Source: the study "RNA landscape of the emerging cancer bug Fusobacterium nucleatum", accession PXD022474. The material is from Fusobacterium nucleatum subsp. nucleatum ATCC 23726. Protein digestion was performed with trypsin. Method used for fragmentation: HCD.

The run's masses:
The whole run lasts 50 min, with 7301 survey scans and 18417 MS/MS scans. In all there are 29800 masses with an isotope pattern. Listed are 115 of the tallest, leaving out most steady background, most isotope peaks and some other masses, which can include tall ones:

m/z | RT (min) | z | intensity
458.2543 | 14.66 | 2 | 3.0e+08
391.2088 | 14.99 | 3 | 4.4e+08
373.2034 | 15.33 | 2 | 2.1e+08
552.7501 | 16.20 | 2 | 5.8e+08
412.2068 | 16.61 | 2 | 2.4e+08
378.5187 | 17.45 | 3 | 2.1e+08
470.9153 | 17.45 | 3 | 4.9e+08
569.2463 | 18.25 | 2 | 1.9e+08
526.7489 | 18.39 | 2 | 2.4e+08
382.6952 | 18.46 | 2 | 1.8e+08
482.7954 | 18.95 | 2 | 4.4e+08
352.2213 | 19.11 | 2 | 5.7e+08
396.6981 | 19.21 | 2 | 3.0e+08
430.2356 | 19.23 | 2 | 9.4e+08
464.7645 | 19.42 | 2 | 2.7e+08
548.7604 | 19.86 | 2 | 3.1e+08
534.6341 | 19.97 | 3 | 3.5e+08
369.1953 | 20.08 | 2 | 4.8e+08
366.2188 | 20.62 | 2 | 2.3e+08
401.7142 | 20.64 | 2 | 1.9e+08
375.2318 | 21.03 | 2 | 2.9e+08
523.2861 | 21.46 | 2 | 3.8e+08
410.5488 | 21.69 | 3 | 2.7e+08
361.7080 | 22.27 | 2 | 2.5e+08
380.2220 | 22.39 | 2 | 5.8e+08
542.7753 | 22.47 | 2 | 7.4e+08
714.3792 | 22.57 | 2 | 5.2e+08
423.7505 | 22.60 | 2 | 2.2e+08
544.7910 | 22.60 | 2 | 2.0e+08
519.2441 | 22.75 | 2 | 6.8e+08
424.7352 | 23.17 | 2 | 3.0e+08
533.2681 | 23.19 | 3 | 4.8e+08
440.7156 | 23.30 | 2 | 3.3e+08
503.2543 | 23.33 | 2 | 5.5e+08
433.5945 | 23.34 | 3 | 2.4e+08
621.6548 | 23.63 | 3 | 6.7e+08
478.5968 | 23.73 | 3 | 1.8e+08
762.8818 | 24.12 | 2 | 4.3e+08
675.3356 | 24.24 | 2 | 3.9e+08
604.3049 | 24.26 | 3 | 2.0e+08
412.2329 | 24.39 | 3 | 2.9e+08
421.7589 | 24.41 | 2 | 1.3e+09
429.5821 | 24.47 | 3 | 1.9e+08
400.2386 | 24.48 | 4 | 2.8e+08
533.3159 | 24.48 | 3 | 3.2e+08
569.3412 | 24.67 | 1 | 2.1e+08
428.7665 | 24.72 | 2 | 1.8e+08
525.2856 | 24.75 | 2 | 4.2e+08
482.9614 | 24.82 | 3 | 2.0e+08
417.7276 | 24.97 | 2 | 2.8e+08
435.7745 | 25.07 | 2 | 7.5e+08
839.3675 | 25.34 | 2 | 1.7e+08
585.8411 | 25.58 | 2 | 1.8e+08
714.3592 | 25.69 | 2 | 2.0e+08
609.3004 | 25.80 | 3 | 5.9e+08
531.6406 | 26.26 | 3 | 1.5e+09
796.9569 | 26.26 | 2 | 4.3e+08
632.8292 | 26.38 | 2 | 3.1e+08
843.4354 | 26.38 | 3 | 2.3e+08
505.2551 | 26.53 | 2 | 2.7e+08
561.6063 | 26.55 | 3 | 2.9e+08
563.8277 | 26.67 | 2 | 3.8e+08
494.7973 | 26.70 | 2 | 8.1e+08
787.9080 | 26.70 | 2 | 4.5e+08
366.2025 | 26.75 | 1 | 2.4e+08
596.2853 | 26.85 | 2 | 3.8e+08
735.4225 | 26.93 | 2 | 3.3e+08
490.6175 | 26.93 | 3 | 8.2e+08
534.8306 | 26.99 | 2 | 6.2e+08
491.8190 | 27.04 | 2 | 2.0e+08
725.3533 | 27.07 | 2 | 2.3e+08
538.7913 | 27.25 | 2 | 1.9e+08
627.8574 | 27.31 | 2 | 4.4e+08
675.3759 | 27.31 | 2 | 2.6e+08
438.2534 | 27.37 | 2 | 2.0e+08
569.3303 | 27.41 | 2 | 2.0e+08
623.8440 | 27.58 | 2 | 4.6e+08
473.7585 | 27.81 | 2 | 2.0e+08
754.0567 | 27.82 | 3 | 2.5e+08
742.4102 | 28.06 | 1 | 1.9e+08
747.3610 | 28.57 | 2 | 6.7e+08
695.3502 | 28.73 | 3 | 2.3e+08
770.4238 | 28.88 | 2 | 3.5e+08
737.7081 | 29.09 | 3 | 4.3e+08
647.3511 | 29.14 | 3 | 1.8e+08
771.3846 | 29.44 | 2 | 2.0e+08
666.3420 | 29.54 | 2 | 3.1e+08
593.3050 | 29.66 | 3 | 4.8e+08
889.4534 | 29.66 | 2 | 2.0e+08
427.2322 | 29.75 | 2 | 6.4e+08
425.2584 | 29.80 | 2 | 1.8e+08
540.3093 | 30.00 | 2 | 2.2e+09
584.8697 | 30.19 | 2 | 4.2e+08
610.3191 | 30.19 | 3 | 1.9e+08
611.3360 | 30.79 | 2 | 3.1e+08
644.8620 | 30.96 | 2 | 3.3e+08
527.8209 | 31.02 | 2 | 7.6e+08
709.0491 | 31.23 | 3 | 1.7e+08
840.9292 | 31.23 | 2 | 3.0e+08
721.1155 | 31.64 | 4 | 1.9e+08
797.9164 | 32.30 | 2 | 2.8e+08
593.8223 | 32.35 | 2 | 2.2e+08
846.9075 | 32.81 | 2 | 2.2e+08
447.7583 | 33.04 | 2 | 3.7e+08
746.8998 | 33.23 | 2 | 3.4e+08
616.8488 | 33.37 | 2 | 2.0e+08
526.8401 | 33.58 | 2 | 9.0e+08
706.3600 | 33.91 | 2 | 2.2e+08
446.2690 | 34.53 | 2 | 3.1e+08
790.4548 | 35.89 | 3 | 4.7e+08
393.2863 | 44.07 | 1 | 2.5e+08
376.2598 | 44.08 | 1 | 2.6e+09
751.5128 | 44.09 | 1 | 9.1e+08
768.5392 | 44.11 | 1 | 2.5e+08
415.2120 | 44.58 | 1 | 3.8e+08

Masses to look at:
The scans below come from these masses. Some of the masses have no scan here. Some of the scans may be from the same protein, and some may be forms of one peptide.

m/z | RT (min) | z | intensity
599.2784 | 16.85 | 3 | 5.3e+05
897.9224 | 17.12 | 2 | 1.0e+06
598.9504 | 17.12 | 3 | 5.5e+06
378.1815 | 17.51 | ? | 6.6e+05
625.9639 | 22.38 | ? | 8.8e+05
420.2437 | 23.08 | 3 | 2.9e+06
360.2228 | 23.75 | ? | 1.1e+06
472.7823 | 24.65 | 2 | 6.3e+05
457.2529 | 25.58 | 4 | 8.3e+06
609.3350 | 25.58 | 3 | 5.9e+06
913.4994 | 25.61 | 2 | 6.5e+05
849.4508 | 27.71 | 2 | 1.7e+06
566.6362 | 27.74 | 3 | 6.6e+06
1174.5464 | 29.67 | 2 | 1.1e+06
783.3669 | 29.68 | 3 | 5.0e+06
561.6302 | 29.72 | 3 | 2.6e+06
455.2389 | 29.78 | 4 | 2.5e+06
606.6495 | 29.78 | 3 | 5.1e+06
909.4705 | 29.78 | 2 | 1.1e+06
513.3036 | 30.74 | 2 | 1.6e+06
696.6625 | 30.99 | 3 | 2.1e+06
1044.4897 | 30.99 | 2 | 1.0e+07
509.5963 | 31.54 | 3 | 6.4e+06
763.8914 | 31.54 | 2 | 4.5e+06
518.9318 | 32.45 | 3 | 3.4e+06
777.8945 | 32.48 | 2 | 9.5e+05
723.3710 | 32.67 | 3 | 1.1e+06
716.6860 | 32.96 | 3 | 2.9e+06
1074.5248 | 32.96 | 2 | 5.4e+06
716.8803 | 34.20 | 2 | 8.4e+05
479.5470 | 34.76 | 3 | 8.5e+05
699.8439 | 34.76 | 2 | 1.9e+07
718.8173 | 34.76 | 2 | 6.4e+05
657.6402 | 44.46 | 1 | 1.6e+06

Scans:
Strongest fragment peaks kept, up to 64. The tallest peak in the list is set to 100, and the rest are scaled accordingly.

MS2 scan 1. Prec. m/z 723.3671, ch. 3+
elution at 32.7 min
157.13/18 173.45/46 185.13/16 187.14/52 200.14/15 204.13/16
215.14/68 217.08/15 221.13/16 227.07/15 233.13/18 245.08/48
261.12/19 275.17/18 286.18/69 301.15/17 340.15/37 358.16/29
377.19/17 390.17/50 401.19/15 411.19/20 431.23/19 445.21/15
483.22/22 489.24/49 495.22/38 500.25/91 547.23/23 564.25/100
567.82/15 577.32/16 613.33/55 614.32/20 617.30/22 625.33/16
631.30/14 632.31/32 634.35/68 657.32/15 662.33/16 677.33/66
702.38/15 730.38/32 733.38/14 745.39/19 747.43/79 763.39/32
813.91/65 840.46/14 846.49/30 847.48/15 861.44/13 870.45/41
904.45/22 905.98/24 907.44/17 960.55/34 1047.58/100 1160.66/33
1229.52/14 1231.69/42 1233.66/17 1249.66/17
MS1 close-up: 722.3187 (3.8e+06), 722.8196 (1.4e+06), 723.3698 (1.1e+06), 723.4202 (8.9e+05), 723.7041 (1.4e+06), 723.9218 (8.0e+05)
Best match: EDLALTFEDFAKREDLAGK
Assignment confidence: 99%
Ion assignments:
204.13 → y2
275.17 → y3
567.82 → y10^2
1249.66 → y11
625.33 → y11^2
763.39 → y13^2
813.91 → y14^2
870.45 → y15^2
905.98 → y16^2
245.08 → b2
358.16 → b3
614.32 → y6-H2O
861.44 → y15-H2O^2
227.07 → b2-H2O
340.15 → b3-H2O
411.19 → b4-H2O
217.08 → a2
286.18 → int(ALT)

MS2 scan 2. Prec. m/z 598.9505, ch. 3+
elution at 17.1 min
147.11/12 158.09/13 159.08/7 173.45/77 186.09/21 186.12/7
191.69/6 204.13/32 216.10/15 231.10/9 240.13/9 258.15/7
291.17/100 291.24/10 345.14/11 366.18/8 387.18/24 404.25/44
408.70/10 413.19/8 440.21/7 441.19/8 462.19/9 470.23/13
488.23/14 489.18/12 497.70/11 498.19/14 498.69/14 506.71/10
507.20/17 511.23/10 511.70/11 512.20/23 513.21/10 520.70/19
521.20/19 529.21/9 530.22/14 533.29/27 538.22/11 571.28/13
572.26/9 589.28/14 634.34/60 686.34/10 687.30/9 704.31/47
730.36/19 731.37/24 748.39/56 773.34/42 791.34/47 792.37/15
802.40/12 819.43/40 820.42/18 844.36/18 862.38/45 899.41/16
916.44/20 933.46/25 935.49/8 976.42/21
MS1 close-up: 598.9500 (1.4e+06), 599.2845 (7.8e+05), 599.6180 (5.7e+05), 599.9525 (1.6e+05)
Best match: KEETTDSANANTEISGK
Assignment confidence: 99%
Ion assignments:
147.11 → y1
204.13 → y2
291.17 → y3
404.25 → y4
533.29 → y5
634.34 → y6
748.39 → y7
819.43 → y8
933.46 → y9
488.23 → b4
589.28 → b5
704.31 → b6
791.34 → b7
862.38 → b8
976.42 → b9
186.12 → y2-H2O
366.18 → y7-NH3^2
802.40 → y8-NH3
916.44 → y9-NH3
240.13 → b2-H2O
470.23 → b4-H2O
571.28 → b5-H2O
572.26 → b5-NH3
773.34 → b7-H2O
844.36 → b8-H2O
687.30 → b13-H2O^2
158.09 → int(AN-CO)
159.08 → int(SA)
186.09 → int(AN)
216.10 → int(NT)
231.10 → int(ET)
345.14 → int(NTE)

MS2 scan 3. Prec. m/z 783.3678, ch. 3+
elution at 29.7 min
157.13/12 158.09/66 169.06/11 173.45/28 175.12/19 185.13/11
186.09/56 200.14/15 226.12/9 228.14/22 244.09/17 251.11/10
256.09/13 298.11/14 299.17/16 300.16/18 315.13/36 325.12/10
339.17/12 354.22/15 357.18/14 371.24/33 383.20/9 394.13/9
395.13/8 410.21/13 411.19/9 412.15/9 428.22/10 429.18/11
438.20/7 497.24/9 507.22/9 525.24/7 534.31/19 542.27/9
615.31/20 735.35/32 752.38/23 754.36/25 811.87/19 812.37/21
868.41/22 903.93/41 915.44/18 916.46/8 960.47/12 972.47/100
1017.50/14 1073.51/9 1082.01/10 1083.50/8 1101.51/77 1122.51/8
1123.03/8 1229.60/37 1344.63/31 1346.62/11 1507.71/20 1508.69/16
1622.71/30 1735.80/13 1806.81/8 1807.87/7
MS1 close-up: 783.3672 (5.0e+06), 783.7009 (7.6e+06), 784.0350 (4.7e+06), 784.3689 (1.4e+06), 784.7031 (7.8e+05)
Best match: NAENLALDYDKEGYW(+31.99)YPVR
Assignment confidence: 90%
Ion assignments:
175.12 → y1
371.24 → y3
534.31 → y4
752.38 → y5
915.44 → y6
972.47 → y7
1101.51 → y8
1229.60 → y9
615.31 → y9^2
1344.63 → y10
1507.71 → y11
754.36 → y11^2
1622.71 → y12
811.87 → y12^2
1735.80 → y13
868.41 → y13^2
1806.81 → y14
903.93 → y14^2
960.47 → y15^2
1017.50 → y16^2
1082.01 → y17^2
186.09 → b2
315.13 → b3
429.18 → b4
542.27 → b5
354.22 → y3-NH3
735.35 → y5-NH3
1083.50 → y8-H2O
1073.51 → y17-NH3^2
169.06 → b2-NH3
298.11 → b3-NH3
412.15 → b4-NH3
525.24 → b5-NH3
158.09 → a2
157.13 → int(LA-CO)
185.13 → int(LA)
200.14 → int(NL-CO)
228.14 → int(NL)
244.09 → int(EN)
299.17 → int(NLA)
300.16 → int(ALD)
339.17 → int(ENL-H2O)
357.18 → int(ENL)
428.22 → int(AENL)
812.37 → y12^2 iso1

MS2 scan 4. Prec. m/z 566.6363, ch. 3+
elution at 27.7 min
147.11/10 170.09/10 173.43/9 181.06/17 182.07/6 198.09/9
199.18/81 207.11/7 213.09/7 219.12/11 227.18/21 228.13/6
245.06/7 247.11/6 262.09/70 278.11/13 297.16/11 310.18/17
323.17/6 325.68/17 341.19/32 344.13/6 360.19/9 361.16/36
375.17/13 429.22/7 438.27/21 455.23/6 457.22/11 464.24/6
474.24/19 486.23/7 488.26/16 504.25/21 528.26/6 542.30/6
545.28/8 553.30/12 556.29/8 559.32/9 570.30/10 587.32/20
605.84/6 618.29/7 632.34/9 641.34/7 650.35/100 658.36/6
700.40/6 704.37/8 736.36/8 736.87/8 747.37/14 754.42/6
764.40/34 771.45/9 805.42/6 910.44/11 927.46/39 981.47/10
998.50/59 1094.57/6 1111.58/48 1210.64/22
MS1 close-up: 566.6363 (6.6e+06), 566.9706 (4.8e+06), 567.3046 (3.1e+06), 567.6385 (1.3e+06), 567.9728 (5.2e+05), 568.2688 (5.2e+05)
Best match: LLNM(+15.99)VLAYNPDKYK
Assignment confidence: 99%
Ion assignments:
147.11 → y1
310.18 → y2
438.27 → y3
553.30 → y4
650.35 → y5
325.68 → y5^2
764.40 → y6
927.46 → y7
998.50 → y8
1111.58 → y9
556.29 → y9^2
1210.64 → y10
736.36 → y12^2
227.18 → b2
488.26 → b4
587.32 → b5
700.40 → b6
771.45 → b7
632.34 → y5-H2O
747.37 → y6-NH3
910.44 → y7-NH3
455.23 → y7-H2O^2
981.47 → y8-NH3
704.37 → y12-CH4SO^2
570.30 → b5-NH3
754.42 → b7-NH3
199.18 → a2
213.09 → int(PD)
219.12 → int(M(+15.99)V-CO)
228.13 → int(LN)
247.11 → int(M(+15.99)V)
262.09 → int(NM(+15.99))
278.11 → int(YN)
360.19 → int(M(+15.99)VL)
361.16 → int(NM(+15.99)V)
375.17 → int(LNM(+15.99))
474.24 → int(LNM(+15.99)V)
504.25 → int(PDKY)

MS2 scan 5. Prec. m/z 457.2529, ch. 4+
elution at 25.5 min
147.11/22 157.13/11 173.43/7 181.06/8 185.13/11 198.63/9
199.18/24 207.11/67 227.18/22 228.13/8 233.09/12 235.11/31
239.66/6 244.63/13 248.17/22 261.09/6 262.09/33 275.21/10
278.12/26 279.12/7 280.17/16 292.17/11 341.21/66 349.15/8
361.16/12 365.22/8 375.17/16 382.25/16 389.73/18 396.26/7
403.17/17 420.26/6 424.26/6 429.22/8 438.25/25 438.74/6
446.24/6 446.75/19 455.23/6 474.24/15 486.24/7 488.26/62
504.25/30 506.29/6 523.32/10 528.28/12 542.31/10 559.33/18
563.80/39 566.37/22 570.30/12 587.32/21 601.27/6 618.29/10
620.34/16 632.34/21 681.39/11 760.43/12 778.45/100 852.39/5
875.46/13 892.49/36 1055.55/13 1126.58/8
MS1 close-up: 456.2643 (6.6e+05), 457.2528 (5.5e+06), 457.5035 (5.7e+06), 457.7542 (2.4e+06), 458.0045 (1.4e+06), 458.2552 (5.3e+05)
Relative to scan 4, this peptide measures about 128.10 Da heavier. Recurring here: that scan's b2, b4, b5 and y1. Shifted by that mass, divided by the ion's charge: that scan's y3 to 566.37 (y4 here), y4 to 681.39 (y5 here), y5 to 778.45 (y6 here), y5^2 to 389.73 (y6^2 here), y6 to 892.49 (y7 here).
Best match: LLNM(+15.99)VLAYNPDKYKK
Assignment confidence: 99%
Ion assignments:
147.11 → y1
275.21 → y2
566.37 → y4
681.39 → y5
778.45 → y6
389.73 → y6^2
892.49 → y7
446.75 → y7^2
1055.55 → y8
528.28 → y8^2
1126.58 → y9
563.80 → y9^2
620.34 → y10^2
227.18 → b2
341.21 → b3
488.26 → b4
587.32 → b5
420.26 → y3-H2O
760.43 → y6-H2O
875.46 → y7-NH3
424.26 → b4-CH4SO
523.32 → b5-CH4SO
570.30 → b5-NH3
199.18 → a2
559.33 → a5
157.13 → int(LA-CO)
185.13 → int(LA)
207.11 → int(AY-CO)
228.13 → int(LN)
235.11 → int(AY)
262.09 → int(NM(+15.99))
278.12 → int(YN)
292.17 → int(KY)
349.15 → int(AYN)
361.16 → int(NM(+15.99)V)
375.17 → int(LNM(+15.99))
455.23 → int(NPDK)
474.24 → int(LNM(+15.99)V)
504.25 → int(PDKY)
632.34 → int(PDKYK)

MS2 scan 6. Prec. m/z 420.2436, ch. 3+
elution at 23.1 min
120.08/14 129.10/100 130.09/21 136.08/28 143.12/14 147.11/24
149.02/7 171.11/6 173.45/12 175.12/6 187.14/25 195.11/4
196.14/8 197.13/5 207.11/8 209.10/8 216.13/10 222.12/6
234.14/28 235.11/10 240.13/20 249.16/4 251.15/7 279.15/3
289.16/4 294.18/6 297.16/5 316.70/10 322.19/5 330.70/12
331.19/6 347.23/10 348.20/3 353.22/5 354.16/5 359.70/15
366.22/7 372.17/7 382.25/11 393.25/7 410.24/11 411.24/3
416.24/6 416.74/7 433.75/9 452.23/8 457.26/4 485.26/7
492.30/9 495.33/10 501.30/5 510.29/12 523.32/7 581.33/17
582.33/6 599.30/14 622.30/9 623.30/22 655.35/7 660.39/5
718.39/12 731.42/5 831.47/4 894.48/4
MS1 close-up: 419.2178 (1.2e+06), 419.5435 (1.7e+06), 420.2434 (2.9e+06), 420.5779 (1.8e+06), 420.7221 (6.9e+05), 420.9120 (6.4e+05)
Best match: EKGILHAYLSK
Assignment confidence: 99%
Ion assignments:
147.11 → y1
234.14 → y2
347.23 → y3
510.29 → y4
581.33 → y5
718.39 → y6
359.70 → y6^2
831.47 → y7
416.24 → y7^2
501.30 → y9^2
129.10 → y1-H2O
130.09 → y1-NH3
216.13 → y2-H2O
240.13 → b2-H2O
297.16 → b3-H2O
410.24 → b4-H2O
523.32 → b5-H2O
660.39 → b6-H2O
330.70 → b6-H2O^2
731.42 → b7-H2O
366.22 → b7-H2O^2
894.48 → b8-H2O
322.19 → int(LHA)
372.17 → int(HAY)
136.08 → imm. Y

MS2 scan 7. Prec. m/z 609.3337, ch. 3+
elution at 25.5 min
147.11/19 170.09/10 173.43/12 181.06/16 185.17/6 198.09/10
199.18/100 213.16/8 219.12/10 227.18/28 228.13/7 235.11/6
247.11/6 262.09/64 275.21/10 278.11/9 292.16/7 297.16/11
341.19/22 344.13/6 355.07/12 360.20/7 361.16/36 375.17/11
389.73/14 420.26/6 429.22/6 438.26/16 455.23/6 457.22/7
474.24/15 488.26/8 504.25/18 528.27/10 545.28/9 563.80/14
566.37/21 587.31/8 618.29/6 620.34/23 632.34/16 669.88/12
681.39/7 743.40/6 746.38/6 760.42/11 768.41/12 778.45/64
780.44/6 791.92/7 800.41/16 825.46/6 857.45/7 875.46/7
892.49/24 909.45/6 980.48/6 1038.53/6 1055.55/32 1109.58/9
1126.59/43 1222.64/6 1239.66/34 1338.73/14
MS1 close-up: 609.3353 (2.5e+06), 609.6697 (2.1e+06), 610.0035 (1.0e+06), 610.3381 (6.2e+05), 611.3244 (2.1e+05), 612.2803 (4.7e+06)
Same neutral mass as scan 5, at another charge and at about the same time. Recurring here: scan 5's y6, y6^2, y7, y8, y8^2, y9, y9^2 and y10^2.
Best match: LLNM(+15.99)VLAYNPDKYKK
Assignment confidence: 99%
Ion assignments:
147.11 → y1
275.21 → y2
438.26 → y3
566.37 → y4
681.39 → y5
778.45 → y6
389.73 → y6^2
892.49 → y7
1055.55 → y8
528.27 → y8^2
1126.59 → y9
563.80 → y9^2
1239.66 → y10
620.34 → y10^2
1338.73 → y11
669.88 → y11^2
743.40 → y12^2
800.41 → y13^2
227.18 → b2
488.26 → b4
587.31 → b5
420.26 → y3-H2O
760.42 → y6-H2O
875.46 → y7-NH3
1038.53 → y8-NH3
1109.58 → y9-NH3
1222.64 → y10-NH3
768.41 → y13-CH4SO^2
199.18 → a2
185.17 → int(VL-CO)
213.16 → int(VL)
219.12 → int(M(+15.99)V-CO)
228.13 → int(LN)
235.11 → int(AY)
247.11 → int(M(+15.99)V)
262.09 → int(NM(+15.99))
278.11 → int(YN)
292.16 → int(KY)
360.20 → int(M(+15.99)VL)
361.16 → int(NM(+15.99)V)
375.17 → int(LNM(+15.99))
474.24 → int(LNM(+15.99)V)
504.25 → int(PDKY)
632.34 → int(PDKYK)

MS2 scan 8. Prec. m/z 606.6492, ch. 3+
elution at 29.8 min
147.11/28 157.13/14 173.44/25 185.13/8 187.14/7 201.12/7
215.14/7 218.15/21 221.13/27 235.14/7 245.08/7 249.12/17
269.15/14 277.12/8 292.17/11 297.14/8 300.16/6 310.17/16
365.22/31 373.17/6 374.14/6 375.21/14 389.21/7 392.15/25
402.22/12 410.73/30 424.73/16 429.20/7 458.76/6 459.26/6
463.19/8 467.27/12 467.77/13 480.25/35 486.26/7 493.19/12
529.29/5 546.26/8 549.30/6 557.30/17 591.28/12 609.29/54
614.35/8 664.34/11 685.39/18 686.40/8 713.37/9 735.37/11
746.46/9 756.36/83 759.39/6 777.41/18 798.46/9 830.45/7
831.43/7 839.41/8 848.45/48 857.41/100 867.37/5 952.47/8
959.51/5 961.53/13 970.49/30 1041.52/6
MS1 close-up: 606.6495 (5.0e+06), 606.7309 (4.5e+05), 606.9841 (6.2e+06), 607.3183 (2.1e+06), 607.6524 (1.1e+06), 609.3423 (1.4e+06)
Best match: YKKEDLALTFEDFAK
Assignment confidence: 99%
Ion assignments:
147.11 → y1
218.15 → y2
365.22 → y3
480.25 → y4
609.29 → y5
756.36 → y6
857.41 → y7
429.20 → y7^2
970.49 → y8
1041.52 → y9
292.17 → b2
549.30 → b4
664.34 → b5
777.41 → b6
389.21 → b6^2
848.45 → b7
424.73 → b7^2
961.53 → b8
201.12 → y2-NH3
591.28 → y5-H2O
952.47 → y8-H2O
830.45 → b7-H2O
831.43 → b7-NH3
157.13 → int(LA-CO)
185.13 → int(LA)
187.14 → int(LT-CO)
215.14 → int(LT)
221.13 → int(TF-CO)
245.08 → int(ED)
249.12 → int(TF)
277.12 → int(FE)
300.16 → int(DLA)
373.17 → int(KED)
374.14 → int(FED-H2O)
392.15 → int(FED)
486.26 → int(KEDL)
493.19 → int(TFED)

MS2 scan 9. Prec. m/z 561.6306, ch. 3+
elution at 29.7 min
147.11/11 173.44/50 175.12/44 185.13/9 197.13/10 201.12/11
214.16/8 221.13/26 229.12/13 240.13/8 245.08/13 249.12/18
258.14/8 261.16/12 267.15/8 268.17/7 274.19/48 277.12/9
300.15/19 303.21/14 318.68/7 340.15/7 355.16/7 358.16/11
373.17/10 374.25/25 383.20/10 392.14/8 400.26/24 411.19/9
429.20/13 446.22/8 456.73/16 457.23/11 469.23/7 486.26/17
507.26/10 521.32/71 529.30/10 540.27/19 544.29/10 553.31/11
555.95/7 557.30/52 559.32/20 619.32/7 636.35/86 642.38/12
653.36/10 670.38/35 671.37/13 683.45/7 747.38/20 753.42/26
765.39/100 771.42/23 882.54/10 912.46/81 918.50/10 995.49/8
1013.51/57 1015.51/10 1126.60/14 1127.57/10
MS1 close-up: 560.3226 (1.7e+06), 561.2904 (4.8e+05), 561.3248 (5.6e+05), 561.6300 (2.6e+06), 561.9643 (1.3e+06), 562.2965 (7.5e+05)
Best match: KEDLALTFEDFAKR
Assignment confidence: 99%
Ion assignments:
175.12 → y1
303.21 → y2
374.25 → y3
521.32 → y4
261.16 → y4^2
636.35 → y5
318.68 → y5^2
765.39 → y6
383.20 → y6^2
912.46 → y7
456.73 → y7^2
1013.51 → y8
507.26 → y8^2
1126.60 → y9
258.14 → b2
373.17 → b3
486.26 → b4
557.30 → b5
670.38 → b6
771.42 → b7
918.50 → b8
619.32 → y5-NH3
747.38 → y6-H2O
995.49 → y8-H2O
240.13 → b2-H2O
355.16 → b3-H2O
469.23 → b4-NH3
540.27 → b5-NH3
653.36 → b6-NH3
753.42 → b7-H2O
529.30 → a5
555.95 → precursor-NH3^3
185.13 → int(LA)
201.12 → int(DL-CO)
221.13 → int(TF-CO)
229.12 → int(DL)
245.08 → int(ED)
249.12 → int(TF)
277.12 → int(FE)
300.15 → int(DLA)
340.15 → int(EDL-H2O)
358.16 → int(EDL)
392.14 → int(FED)

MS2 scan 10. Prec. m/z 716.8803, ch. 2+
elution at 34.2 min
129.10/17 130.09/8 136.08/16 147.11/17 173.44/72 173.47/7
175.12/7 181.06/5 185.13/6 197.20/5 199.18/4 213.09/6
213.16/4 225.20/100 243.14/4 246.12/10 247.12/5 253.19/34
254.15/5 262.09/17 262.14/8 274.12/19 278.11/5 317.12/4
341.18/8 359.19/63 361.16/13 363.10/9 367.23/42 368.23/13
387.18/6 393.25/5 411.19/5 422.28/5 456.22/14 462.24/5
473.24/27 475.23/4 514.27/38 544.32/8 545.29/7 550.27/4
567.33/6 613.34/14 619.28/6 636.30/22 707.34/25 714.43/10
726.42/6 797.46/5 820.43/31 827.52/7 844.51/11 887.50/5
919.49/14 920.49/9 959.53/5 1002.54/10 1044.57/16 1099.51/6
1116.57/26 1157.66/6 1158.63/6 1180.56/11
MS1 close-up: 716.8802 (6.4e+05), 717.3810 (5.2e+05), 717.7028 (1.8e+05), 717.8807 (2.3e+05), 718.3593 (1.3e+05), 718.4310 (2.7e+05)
Best match: (+26.02)-LLNM(+15.99)VLAYNPDK
Assignment confidence: 90%
Ion assignments:
147.11 → y1
262.14 → y2
359.19 → y3
473.24 → y4
636.30 → y5
707.34 → y6
820.43 → y7
919.49 → y8
1180.56 → y10
253.19 → b2
367.23 → b3
514.27 → b4
613.34 → b5
726.42 → b6
797.46 → b7
129.10 → y1-H2O
130.09 → y1-NH3
341.18 → y3-H2O
619.28 → y5-NH3
1116.57 → y10-CH4SO
225.20 → a2
185.13 → int(LA)
213.09 → int(PD)
262.09 → int(NM(+15.99))
278.11 → int(YN)
361.16 → int(NM(+15.99)V)
462.24 → int(LAYN)
136.08 → imm. Y

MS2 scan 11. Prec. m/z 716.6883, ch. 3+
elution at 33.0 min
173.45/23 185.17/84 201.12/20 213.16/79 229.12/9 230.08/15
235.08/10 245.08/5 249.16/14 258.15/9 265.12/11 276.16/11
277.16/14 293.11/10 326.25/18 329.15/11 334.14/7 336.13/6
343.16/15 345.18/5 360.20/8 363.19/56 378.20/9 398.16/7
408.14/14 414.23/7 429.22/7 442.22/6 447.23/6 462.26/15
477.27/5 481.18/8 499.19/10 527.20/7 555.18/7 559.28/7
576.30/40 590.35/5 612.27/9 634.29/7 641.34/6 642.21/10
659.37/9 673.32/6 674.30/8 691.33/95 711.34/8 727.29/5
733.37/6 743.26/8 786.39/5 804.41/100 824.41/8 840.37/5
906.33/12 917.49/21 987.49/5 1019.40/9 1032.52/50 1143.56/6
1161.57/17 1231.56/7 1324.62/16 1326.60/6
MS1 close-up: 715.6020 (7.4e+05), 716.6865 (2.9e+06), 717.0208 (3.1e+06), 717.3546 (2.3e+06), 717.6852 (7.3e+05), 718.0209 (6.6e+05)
Best match: IVIYTSM(+15.99)YEDIIDNVSEK
Assignment confidence: 99%
Ion assignments:
276.16 → y2
363.19 → y3
462.26 → y4
576.30 → y5
691.33 → y6
804.41 → y7
917.49 → y8
1032.52 → y9
1161.57 → y10
1324.62 → y11
213.16 → b2
326.25 → b3
590.35 → b5
824.41 → b7
987.49 → b8
1231.56 → b10
258.15 → y2-H2O
345.18 → y3-H2O
559.28 → y5-NH3
673.32 → y6-H2O
674.30 → y6-NH3
786.39 → y7-H2O
1143.56 → y10-H2O
185.17 → a2
201.12 → int(DI-CO)
229.12 → int(DI)
230.08 → int(DN)
235.08 → int(SM(+15.99))
245.08 → int(ED)
249.16 → int(IY-CO)
265.12 → int(YT)
277.16 → int(IY)
293.11 → int(YE)
329.15 → int(DNV)
343.16 → int(IDN)
360.20 → int(IYT-H2O)
378.20 → int(IYT)
408.14 → int(YED)
499.19 → int(YTSM(+15.99))

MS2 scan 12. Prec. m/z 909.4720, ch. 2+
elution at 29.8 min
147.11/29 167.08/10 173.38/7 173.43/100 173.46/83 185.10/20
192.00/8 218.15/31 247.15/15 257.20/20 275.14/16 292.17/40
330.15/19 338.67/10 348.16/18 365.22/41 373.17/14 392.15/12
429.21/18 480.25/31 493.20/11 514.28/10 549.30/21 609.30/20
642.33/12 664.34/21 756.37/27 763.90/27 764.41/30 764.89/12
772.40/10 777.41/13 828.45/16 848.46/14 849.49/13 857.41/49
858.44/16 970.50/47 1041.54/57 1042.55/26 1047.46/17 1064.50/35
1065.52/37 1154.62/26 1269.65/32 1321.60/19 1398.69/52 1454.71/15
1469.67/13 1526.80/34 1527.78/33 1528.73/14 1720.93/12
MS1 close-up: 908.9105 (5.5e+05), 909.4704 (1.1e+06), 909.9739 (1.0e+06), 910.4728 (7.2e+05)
Same neutral mass as scan 8, in a different charge state and at about the same time. Recurring here: scan 8's y3, y4, y5, y6, y7, y7^2, y8 and y9.
Best match: YKKEDLALTFEDFAK
Assignment confidence: 99%
Ion assignments:
147.11 → y1
218.15 → y2
365.22 → y3
480.25 → y4
609.30 → y5
756.37 → y6
857.41 → y7
429.21 → y7^2
970.50 → y8
1041.54 → y9
1154.62 → y10
1269.65 → y11
1398.69 → y12
1526.80 → y13
763.90 → y13^2
292.17 → b2
549.30 → b4
664.34 → b5
777.41 → b6
848.46 → b7
275.14 → b2-NH3
257.20 → int(KK)
392.15 → int(FED)

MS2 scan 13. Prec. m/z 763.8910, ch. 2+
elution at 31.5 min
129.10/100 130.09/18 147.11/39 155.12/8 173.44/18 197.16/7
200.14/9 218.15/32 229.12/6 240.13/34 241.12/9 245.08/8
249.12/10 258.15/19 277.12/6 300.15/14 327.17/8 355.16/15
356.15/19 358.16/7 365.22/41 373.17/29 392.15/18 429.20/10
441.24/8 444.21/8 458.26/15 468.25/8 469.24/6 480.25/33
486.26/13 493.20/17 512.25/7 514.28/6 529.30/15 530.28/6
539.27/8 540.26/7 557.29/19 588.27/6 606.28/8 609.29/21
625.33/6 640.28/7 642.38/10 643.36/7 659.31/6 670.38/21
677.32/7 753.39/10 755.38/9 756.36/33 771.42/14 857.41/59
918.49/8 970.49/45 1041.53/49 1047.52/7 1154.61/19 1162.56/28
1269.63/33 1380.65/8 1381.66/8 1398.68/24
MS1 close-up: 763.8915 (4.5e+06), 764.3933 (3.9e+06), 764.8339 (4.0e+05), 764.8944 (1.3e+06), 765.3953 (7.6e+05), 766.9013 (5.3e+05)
Relative to scan 9, the neutral mass is about 156.10 Da lighter. The peaks in common include scan 9's b2, b3, b4, b5, b6, b7 and b8. Shifted by that mass: scan 9's y2 to 147.11 (y1 here), y3 to 218.15 (y2 here), y4 to 365.22 (y3 here), y5 to 480.25 (y4 here), y6 to 609.29 (y5 here).
Best match: KEDLALTFEDFAK
Assignment confidence: 99%
Ion assignments:
147.11 → y1
218.15 → y2
365.22 → y3
480.25 → y4
609.29 → y5
756.36 → y6
857.41 → y7
429.20 → y7^2
970.49 → y8
1041.53 → y9
1154.61 → y10
1269.63 → y11
1398.68 → y12
258.15 → b2
373.17 → b3
486.26 → b4
557.29 → b5
670.38 → b6
771.42 → b7
918.49 → b8
1047.52 → b9
1162.56 → b10
1380.65 → b12
129.10 → y1-H2O
130.09 → y1-NH3
200.14 → y2-H2O
512.25 → y9-H2O^2
1381.66 → y12-NH3
240.13 → b2-H2O
241.12 → b2-NH3
355.16 → b3-H2O
356.15 → b3-NH3
468.25 → b4-H2O
469.24 → b4-NH3
540.26 → b5-NH3
458.26 → a4
529.30 → a5
642.38 → a6
755.38 → precursor-NH3^2
229.12 → int(DL)
245.08 → int(ED)
249.12 → int(TF)
277.12 → int(FE)
300.15 → int(DLA)
358.16 → int(EDL)
392.15 → int(FED)
493.20 → int(TFED)

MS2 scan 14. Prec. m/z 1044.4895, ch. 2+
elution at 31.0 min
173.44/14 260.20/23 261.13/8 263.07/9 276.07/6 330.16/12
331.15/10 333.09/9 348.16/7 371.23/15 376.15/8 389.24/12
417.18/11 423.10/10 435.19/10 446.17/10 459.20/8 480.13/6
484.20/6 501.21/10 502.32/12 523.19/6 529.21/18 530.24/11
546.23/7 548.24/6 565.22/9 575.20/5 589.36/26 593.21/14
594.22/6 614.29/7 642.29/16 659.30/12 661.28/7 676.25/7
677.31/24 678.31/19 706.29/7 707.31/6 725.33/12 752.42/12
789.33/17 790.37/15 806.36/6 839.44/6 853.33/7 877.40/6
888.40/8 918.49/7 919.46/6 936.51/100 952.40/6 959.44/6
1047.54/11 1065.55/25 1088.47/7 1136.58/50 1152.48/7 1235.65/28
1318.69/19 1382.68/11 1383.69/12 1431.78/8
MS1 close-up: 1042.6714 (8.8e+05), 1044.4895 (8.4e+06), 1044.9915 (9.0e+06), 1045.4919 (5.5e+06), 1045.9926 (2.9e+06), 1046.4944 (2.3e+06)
Best match: LGC(+57.02)DM(+15.99)LM(+15.99)VAEPSYSLELK
Assignment confidence: 99%
Ion assignments:
260.20 → y2
389.24 → y3
502.32 → y4
589.36 → y5
752.42 → y6
936.51 → y8
1065.55 → y9
1136.58 → y10
1235.65 → y11
1382.68 → y12
959.44 → y16^2
331.15 → b3
446.17 → b4
593.21 → b5
706.29 → b6
853.33 → b7
952.40 → b8
1152.48 → b10
371.23 → y3-H2O
918.49 → y8-H2O
1047.54 → y9-H2O
1318.69 → y12-CH4SO
1431.78 → y13-CH4SO
529.21 → b5-CH4SO
575.20 → b5-H2O
642.29 → b6-CH4SO
789.33 → b7-CH4SO
888.40 → b8-CH4SO
1088.47 → b10-CH4SO
261.13 → int(M(+15.99)L)
263.07 → int(DM(+15.99))
276.07 → int(C(+57.02)D)
333.09 → int(GC(+57.02)D)
348.16 → int(PSY)
376.15 → int(DM(+15.99)L)
423.10 → int(C(+57.02)DM(+15.99))
435.19 → int(PSYS)
480.13 → int(GC(+57.02)DM(+15.99))
523.19 → int(DM(+15.99)LM(+15.99))
677.31 → int(PSYSLE)
1383.69 → y12 iso1

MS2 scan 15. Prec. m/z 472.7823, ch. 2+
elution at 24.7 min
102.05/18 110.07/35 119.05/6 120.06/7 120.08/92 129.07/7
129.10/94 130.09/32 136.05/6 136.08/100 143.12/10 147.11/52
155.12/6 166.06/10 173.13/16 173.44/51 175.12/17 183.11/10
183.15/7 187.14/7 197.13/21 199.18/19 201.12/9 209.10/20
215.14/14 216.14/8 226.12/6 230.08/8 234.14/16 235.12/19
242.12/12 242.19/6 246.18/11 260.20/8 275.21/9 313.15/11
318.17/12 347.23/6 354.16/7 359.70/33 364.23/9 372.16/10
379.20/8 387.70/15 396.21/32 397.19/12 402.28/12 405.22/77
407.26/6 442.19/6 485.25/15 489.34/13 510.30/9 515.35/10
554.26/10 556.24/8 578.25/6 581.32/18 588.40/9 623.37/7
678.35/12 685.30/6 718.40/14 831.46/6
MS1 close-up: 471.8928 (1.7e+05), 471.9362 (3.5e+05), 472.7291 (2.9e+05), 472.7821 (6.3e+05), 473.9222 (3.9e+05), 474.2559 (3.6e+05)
Relative to scan 6, the neutral mass is about 314.16 Da lighter. The peaks in common include scan 6's y1, y2, y3, y4, y5, y6, y6^2 and y7.
Best match: ILHAYLSK
Assignment confidence: 99%
Ion assignments:
147.11 → y1
234.14 → y2
347.23 → y3
510.30 → y4
581.32 → y5
718.40 → y6
359.70 → y6^2
831.46 → y7
364.23 → b3
129.10 → y1-H2O
130.09 → y1-NH3
216.14 → y2-H2O
199.18 → a2
485.25 → int(LHAY)
110.07 → imm. H
136.08 → imm. Y

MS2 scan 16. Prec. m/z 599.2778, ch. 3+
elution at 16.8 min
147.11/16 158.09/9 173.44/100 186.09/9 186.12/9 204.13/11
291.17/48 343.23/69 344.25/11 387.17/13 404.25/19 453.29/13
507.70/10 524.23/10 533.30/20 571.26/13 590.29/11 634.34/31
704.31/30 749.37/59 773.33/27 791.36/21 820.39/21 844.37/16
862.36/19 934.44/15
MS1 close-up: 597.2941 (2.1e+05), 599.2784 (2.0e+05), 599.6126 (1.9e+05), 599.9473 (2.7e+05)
Compared with scan 2, this peptide measures about 0.98 Da heavier. Recurring here: that scan's b6, b8, y1, y2, y3, y4, y5 and y6. Moved by the same mass: scan 2's y7 to 749.37, y8 to 820.39, y9 to 934.44.
Best match: KEETTDSANAN(+0.98)TEISGK
Assignment confidence: 98%
Ion assignments:
147.11 → y1
204.13 → y2
291.17 → y3
404.25 → y4
533.30 → y5
634.34 → y6
749.37 → y7
820.39 → y8
934.44 → y9
704.31 → b6
862.36 → b8
524.23 → b10^2
186.12 → y2-H2O
571.26 → b5-H2O
773.33 → b7-H2O
387.17 → b7-H2O^2
844.37 → b8-H2O
158.09 → int(AN-CO)
186.09 → int(AN)

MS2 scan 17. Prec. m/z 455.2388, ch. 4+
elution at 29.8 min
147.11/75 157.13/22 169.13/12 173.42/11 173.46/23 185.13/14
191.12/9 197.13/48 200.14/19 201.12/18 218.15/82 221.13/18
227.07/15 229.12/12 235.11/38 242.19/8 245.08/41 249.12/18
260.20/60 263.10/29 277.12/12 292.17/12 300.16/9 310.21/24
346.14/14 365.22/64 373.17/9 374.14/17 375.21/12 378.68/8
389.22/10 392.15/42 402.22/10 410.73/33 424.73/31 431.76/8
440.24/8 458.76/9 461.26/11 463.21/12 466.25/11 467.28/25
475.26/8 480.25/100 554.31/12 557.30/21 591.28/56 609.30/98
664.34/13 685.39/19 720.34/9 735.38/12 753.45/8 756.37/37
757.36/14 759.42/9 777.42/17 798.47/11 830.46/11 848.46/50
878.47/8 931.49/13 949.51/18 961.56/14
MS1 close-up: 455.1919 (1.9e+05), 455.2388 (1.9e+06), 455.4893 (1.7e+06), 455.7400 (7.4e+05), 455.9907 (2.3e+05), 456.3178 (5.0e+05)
Same neutral mass as scan 8, at another charge and at about the same time. Shared peaks include scan 8's b7, b7^2, y1, y2, y3, y4, y5 and y6.
Best match: YKKEDLALTFEDFAK
Assignment confidence: 99%
Ion assignments:
147.11 → y1
218.15 → y2
365.22 → y3
480.25 → y4
609.30 → y5
756.37 → y6
378.68 → y6^2
292.17 → b2
664.34 → b5
777.42 → b6
389.22 → b6^2
848.46 → b7
424.73 → b7^2
961.56 → b8
200.14 → y2-H2O
201.12 → y2-NH3
591.28 → y5-H2O
759.42 → b6-H2O
830.46 → b7-H2O
221.13 → int(TF-CO)
227.07 → int(ED-H2O)
229.12 → int(DL)
235.11 → int(DF-CO)
245.08 → int(ED)
249.12 → int(TF)
263.10 → int(DF)
277.12 → int(FE)
373.17 → int(KED)
374.14 → int(FED-H2O)
392.15 → int(FED)

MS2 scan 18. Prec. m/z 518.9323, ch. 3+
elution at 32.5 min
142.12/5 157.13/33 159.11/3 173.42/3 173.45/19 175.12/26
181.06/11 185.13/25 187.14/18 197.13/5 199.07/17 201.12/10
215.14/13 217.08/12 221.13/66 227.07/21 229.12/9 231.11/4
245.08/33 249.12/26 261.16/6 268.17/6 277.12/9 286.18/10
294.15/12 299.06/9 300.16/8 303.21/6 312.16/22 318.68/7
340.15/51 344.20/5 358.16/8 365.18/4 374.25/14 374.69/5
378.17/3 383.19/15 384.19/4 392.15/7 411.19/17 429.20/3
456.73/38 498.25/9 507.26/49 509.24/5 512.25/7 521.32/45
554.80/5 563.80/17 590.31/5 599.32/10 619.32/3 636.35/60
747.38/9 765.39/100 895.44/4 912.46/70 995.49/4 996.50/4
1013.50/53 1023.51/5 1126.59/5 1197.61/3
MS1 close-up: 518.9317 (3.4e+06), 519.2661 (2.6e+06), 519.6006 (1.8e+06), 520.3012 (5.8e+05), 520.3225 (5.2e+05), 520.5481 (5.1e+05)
Compared with scan 9, the neutral mass is about 128.09 Da lighter. Recurring here: that scan's y5^2, y6, y6^2, y7, y7^2, y8, y8^2 and y9. Moved by the same mass: scan 9's b3 to 245.08 (b2 here), b4 to 358.16 (b3 here), b5 to 429.20 (b4 here).
Best match: EDLALTFEDFAKR
Assignment confidence: 99%
Ion assignments:
175.12 → y1
303.21 → y2
374.25 → y3
521.32 → y4
261.16 → y4^2
636.35 → y5
318.68 → y5^2
765.39 → y6
383.19 → y6^2
912.46 → y7
456.73 → y7^2
1013.50 → y8
507.26 → y8^2
1126.59 → y9
563.80 → y9^2
599.32 → y10^2
245.08 → b2
358.16 → b3
429.20 → b4
619.32 → y5-NH3
747.38 → y6-H2O
895.44 → y7-NH3
995.49 → y8-H2O
498.25 → y8-H2O^2
554.80 → y9-H2O^2
590.31 → y10-H2O^2
227.07 → b2-H2O
340.15 → b3-H2O
411.19 → b4-H2O
217.08 → a2
157.13 → int(LA-CO)
185.13 → int(LA)
187.14 → int(LT-CO)
197.13 → int(LT-H2O)
201.12 → int(DL-CO)
215.14 → int(LT)
221.13 → int(TF-CO)
229.12 → int(DL)
231.11 → int(TF-H2O)
249.12 → int(TF)
268.17 → int(ALT-H2O)
277.12 → int(FE)
286.18 → int(ALT)
300.16 → int(DLA)
378.17 → int(TFE)
392.15 → int(FED)
996.50 → y8-H2O iso1

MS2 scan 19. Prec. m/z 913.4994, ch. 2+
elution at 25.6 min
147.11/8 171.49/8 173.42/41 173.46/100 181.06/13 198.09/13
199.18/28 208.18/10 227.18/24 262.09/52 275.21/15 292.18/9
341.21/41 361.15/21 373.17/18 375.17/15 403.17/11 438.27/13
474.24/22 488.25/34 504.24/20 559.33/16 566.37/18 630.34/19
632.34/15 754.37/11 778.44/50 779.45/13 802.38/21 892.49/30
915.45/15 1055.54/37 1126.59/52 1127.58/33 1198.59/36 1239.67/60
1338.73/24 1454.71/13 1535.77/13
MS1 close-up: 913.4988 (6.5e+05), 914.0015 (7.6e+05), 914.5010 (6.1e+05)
Same neutral mass as scan 5, in a different charge state and at about the same time. Recurring here: scan 5's b4, y1, y2, y4, y6, y7, y8 and y9.
Best match: LLNM(+15.99)VLAYNPDKYKK
Assignment confidence: 99%
Ion assignments:
147.11 → y1
275.21 → y2
438.27 → y3
566.37 → y4
778.44 → y6
892.49 → y7
1055.54 → y8
1126.59 → y9
1239.67 → y10
1338.73 → y11
227.18 → b2
488.25 → b4
1127.58 → b10-H2O
199.18 → a2
262.09 → int(NM(+15.99))
361.15 → int(NM(+15.99)V)
474.24 → int(LNM(+15.99)V)
632.34 → int(PDKYK)

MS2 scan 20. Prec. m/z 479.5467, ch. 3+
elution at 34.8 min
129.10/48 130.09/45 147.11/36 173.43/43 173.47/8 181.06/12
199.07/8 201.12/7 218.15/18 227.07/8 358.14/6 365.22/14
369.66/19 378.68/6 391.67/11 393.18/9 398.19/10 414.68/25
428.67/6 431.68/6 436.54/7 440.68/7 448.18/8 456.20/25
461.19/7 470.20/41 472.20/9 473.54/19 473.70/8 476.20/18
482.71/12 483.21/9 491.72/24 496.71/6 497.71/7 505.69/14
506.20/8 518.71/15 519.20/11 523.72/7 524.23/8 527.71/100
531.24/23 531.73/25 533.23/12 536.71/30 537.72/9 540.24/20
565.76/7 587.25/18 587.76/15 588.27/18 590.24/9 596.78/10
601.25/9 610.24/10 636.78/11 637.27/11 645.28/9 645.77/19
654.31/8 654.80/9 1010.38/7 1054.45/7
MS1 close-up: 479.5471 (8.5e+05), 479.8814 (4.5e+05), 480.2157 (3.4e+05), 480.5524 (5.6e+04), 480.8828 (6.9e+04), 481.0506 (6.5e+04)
Relative to scan 13, this peptide measures about 90.15 Da lighter. Recurring here: scan 13's y1, y2 and y3.
Best match: EDLALTFEDFAK and a calcium ion in place of two protons (+37.947 Da), position not fixed by the fragments
Assignment confidence: 90%
Ion assignments:
147.11 → y1
218.15 → y2
365.22 → y3
448.18 → y7^2
540.24 → y9^2
596.78 → y10^2
398.19 → y10^3
654.31 → y11^2
436.54 → y11^3
129.10 → y1-H2O
130.09 → y1-NH3
201.12 → y2-NH3
531.24 → y9-H2O^2
531.73 → y9-NH3^2
588.27 → y10-NH3^2
645.28 → y11-H2O^2
645.77 → y11-NH3^2
227.07 → b2-H2O
473.54 → precursor-H2O^3

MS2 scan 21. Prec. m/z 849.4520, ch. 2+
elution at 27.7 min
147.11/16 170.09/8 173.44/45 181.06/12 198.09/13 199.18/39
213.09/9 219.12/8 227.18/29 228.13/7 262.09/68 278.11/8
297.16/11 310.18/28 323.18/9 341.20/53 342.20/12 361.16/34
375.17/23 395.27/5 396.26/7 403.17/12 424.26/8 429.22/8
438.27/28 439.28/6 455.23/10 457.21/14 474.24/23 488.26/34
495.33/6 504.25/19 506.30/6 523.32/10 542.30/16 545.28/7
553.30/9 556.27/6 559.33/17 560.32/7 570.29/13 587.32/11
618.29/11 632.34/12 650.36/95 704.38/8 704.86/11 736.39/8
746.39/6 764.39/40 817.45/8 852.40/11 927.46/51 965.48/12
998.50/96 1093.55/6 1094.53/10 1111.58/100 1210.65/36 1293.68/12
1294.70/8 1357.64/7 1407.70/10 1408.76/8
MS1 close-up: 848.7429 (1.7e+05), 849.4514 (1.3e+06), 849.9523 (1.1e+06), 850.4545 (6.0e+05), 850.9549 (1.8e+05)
The same neutral mass as scan 4, in a different charge state and at about the same time. Recurring here: that scan's y3, y4, y5, y6, y7, y8, y9 and y10.
Best match: LLNM(+15.99)VLAYNPDKYK
Assignment confidence: 99%
Ion assignments:
147.11 → y1
310.18 → y2
438.27 → y3
553.30 → y4
650.36 → y5
764.39 → y6
927.46 → y7
998.50 → y8
1111.58 → y9
1210.65 → y10
227.18 → b2
488.26 → b4
587.32 → b5
632.34 → y5-H2O
455.23 → y7-H2O^2
424.26 → b4-CH4SO
523.32 → b5-CH4SO
570.29 → b5-NH3
199.18 → a2
559.33 → a5
817.45 → precursor-CH4SO^2
213.09 → int(PD)
228.13 → int(LN)
262.09 → int(NM(+15.99))
278.11 → int(YN)
361.16 → int(NM(+15.99)V)
375.17 → int(LNM(+15.99))
474.24 → int(LNM(+15.99)V)

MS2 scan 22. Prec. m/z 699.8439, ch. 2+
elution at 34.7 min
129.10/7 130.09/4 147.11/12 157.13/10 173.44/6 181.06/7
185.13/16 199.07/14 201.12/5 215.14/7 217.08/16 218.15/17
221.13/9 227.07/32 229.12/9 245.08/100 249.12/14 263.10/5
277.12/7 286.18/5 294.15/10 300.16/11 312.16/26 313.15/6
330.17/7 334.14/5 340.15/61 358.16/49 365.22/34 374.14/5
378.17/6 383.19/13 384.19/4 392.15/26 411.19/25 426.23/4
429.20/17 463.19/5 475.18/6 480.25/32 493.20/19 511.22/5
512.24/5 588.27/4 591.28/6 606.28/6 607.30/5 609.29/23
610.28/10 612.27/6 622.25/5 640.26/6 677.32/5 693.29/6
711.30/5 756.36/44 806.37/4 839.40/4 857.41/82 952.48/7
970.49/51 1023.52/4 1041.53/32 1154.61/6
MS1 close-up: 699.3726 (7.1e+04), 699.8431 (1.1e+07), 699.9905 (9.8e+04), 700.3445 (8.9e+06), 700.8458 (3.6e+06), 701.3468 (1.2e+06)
Relative to scan 20, the neutral mass is about 37.95 Da lighter. Recurring here: that scan's y1, y2 and y3.
Best match: EDLALTFEDFAK
Assignment confidence: 99%
Ion assignments:
147.11 → y1
218.15 → y2
365.22 → y3
480.25 → y4
609.29 → y5
756.36 → y6
857.41 → y7
970.49 → y8
1041.53 → y9
1154.61 → y10
245.08 → b2
358.16 → b3
429.20 → b4
129.10 → y1-H2O
130.09 → y1-NH3
201.12 → y2-NH3
591.28 → y5-H2O
839.40 → y7-H2O
952.48 → y8-H2O
1023.52 → y9-H2O
227.07 → b2-H2O
340.15 → b3-H2O
411.19 → b4-H2O
217.08 → a2
330.17 → a3
157.13 → int(LA-CO)
185.13 → int(LA)
215.14 → int(LT)
221.13 → int(TF-CO)
229.12 → int(DL)
249.12 → int(TF)
263.10 → int(DF)
277.12 → int(FE)
286.18 → int(ALT)
300.16 → int(DLA)
334.14 → int(DFA)
374.14 → int(FED-H2O)
378.17 → int(TFE)
392.15 → int(FED)
493.20 → int(TFED)

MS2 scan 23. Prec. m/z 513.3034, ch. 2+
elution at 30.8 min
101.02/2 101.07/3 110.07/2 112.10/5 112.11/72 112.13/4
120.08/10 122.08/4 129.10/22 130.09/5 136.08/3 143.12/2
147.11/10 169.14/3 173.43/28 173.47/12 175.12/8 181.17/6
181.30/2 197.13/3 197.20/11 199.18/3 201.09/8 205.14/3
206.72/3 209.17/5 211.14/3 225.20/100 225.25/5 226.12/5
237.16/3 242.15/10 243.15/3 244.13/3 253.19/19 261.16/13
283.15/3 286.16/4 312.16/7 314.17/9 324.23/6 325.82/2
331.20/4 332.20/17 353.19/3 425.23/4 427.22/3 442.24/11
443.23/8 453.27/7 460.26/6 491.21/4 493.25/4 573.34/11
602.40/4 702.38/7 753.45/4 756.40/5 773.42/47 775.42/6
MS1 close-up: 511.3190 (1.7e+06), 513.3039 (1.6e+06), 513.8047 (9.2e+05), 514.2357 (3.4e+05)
Best match: (+26.02)-IIAELQANK
Assignment confidence: 85%
Ion assignments:
147.11 → y1
261.16 → y2
332.20 → y3
460.26 → y4
573.34 → y5
702.38 → y6
773.42 → y7
253.19 → b2
324.23 → b3
453.27 → b4
129.10 → y1-H2O
130.09 → y1-NH3
243.15 → y2-H2O
244.13 → y2-NH3
443.23 → y4-NH3
756.40 → y7-NH3
112.11 → a1
225.20 → a2
201.09 → int(AE)
242.15 → int(LQ)
314.17 → int(IAE)
442.24 → int(AELQ)
101.07 → imm. Q

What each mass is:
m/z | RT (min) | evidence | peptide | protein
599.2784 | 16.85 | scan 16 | KEETTDSANAN(+0.98)TEISGK | ABC transporter, solute-binding protein (D5RA86)
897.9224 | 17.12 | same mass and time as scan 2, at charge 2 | KEETTDSANANTEISGK | ABC transporter, solute-binding protein (D5RA86)
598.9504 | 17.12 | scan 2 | KEETTDSANANTEISGK | ABC transporter, solute-binding protein (D5RA86)
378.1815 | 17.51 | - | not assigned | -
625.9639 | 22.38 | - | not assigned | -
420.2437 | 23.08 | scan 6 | EKGILHAYLSK | ABC transporter, solute-binding protein (D5RA86)
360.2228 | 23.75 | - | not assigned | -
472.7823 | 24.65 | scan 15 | ILHAYLSK | ABC transporter, solute-binding protein (D5RA86)
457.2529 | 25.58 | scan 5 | LLNM(+15.99)VLAYNPDKYKK | ABC transporter, solute-binding protein (D5RA86)
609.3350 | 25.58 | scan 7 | LLNM(+15.99)VLAYNPDKYKK | ABC transporter, solute-binding protein (D5RA86)
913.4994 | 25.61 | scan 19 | LLNM(+15.99)VLAYNPDKYKK | ABC transporter, solute-binding protein (D5RA86)
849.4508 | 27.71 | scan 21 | LLNM(+15.99)VLAYNPDKYK | ABC transporter, solute-binding protein (D5RA86)
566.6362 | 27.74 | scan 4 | LLNM(+15.99)VLAYNPDKYK | ABC transporter, solute-binding protein (D5RA86)
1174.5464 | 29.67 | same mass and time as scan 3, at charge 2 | NAENLALDYDKEGYW(+31.99)YPVR | ABC transporter, solute-binding protein (D5RA86)
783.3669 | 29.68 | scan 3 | NAENLALDYDKEGYW(+31.99)YPVR | ABC transporter, solute-binding protein (D5RA86)
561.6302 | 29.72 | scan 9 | KEDLALTFEDFAKR | ABC transporter, solute-binding protein (D5RA86)
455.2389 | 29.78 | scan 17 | YKKEDLALTFEDFAK | ABC transporter, solute-binding protein (D5RA86)
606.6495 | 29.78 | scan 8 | YKKEDLALTFEDFAK | ABC transporter, solute-binding protein (D5RA86)
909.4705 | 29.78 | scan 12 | YKKEDLALTFEDFAK | ABC transporter, solute-binding protein (D5RA86)
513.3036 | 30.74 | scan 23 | (+26.02)-IIAELQANK | ABC transporter, solute-binding protein (D5RA86)
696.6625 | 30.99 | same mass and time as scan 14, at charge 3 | LGC(+57.02)DM(+15.99)LM(+15.99)VAEPSYSLELK | ABC transporter, solute-binding protein (D5RA86)
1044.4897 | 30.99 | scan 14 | LGC(+57.02)DM(+15.99)LM(+15.99)VAEPSYSLELK | ABC transporter, solute-binding protein (D5RA86)
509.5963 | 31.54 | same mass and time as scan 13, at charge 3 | KEDLALTFEDFAK | ABC transporter, solute-binding protein (D5RA86)
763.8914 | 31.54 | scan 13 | KEDLALTFEDFAK | ABC transporter, solute-binding protein (D5RA86)
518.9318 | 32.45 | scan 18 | EDLALTFEDFAKR | ABC transporter, solute-binding protein (D5RA86)
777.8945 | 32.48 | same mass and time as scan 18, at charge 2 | EDLALTFEDFAKR | ABC transporter, solute-binding protein (D5RA86)
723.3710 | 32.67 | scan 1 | EDLALTFEDFAKREDLAGK | ABC transporter, solute-binding protein (D5RA86)
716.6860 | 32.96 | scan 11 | IVIYTSM(+15.99)YEDIIDNVSEK | ABC transporter, solute-binding protein (D5RA86)
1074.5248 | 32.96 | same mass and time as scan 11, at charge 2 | IVIYTSM(+15.99)YEDIIDNVSEK | ABC transporter, solute-binding protein (D5RA86)
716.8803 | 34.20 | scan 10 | (+26.02)-LLNM(+15.99)VLAYNPDK | ABC transporter, solute-binding protein (D5RA86)
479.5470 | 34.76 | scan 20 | EDLALTFEDFAK, carrying a calcium ion in place of two protons (+37.947 Da) at an undetermined site | ABC transporter, solute-binding protein (D5RA86)
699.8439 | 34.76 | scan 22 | EDLALTFEDFAK | ABC transporter, solute-binding protein (D5RA86)
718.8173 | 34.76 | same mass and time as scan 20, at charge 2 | EDLALTFEDFAK and a calcium ion in place of two protons (+37.947 Da), position not fixed by the fragments | ABC transporter, solute-binding protein (D5RA86)
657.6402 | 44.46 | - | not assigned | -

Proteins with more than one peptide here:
- Scans 1, 2, 3, 4, 5, 6, 7, 8, 9, 10, 11, 12, 13, 14, 15, 16, 17, 18, 19, 20, 21, 22 and 23: 16 peptides of ABC transporter, solute-binding protein (HMPREF0397_0121, D5RA86). These scans cover residues 26-60 and 84-174 of its 352 residues.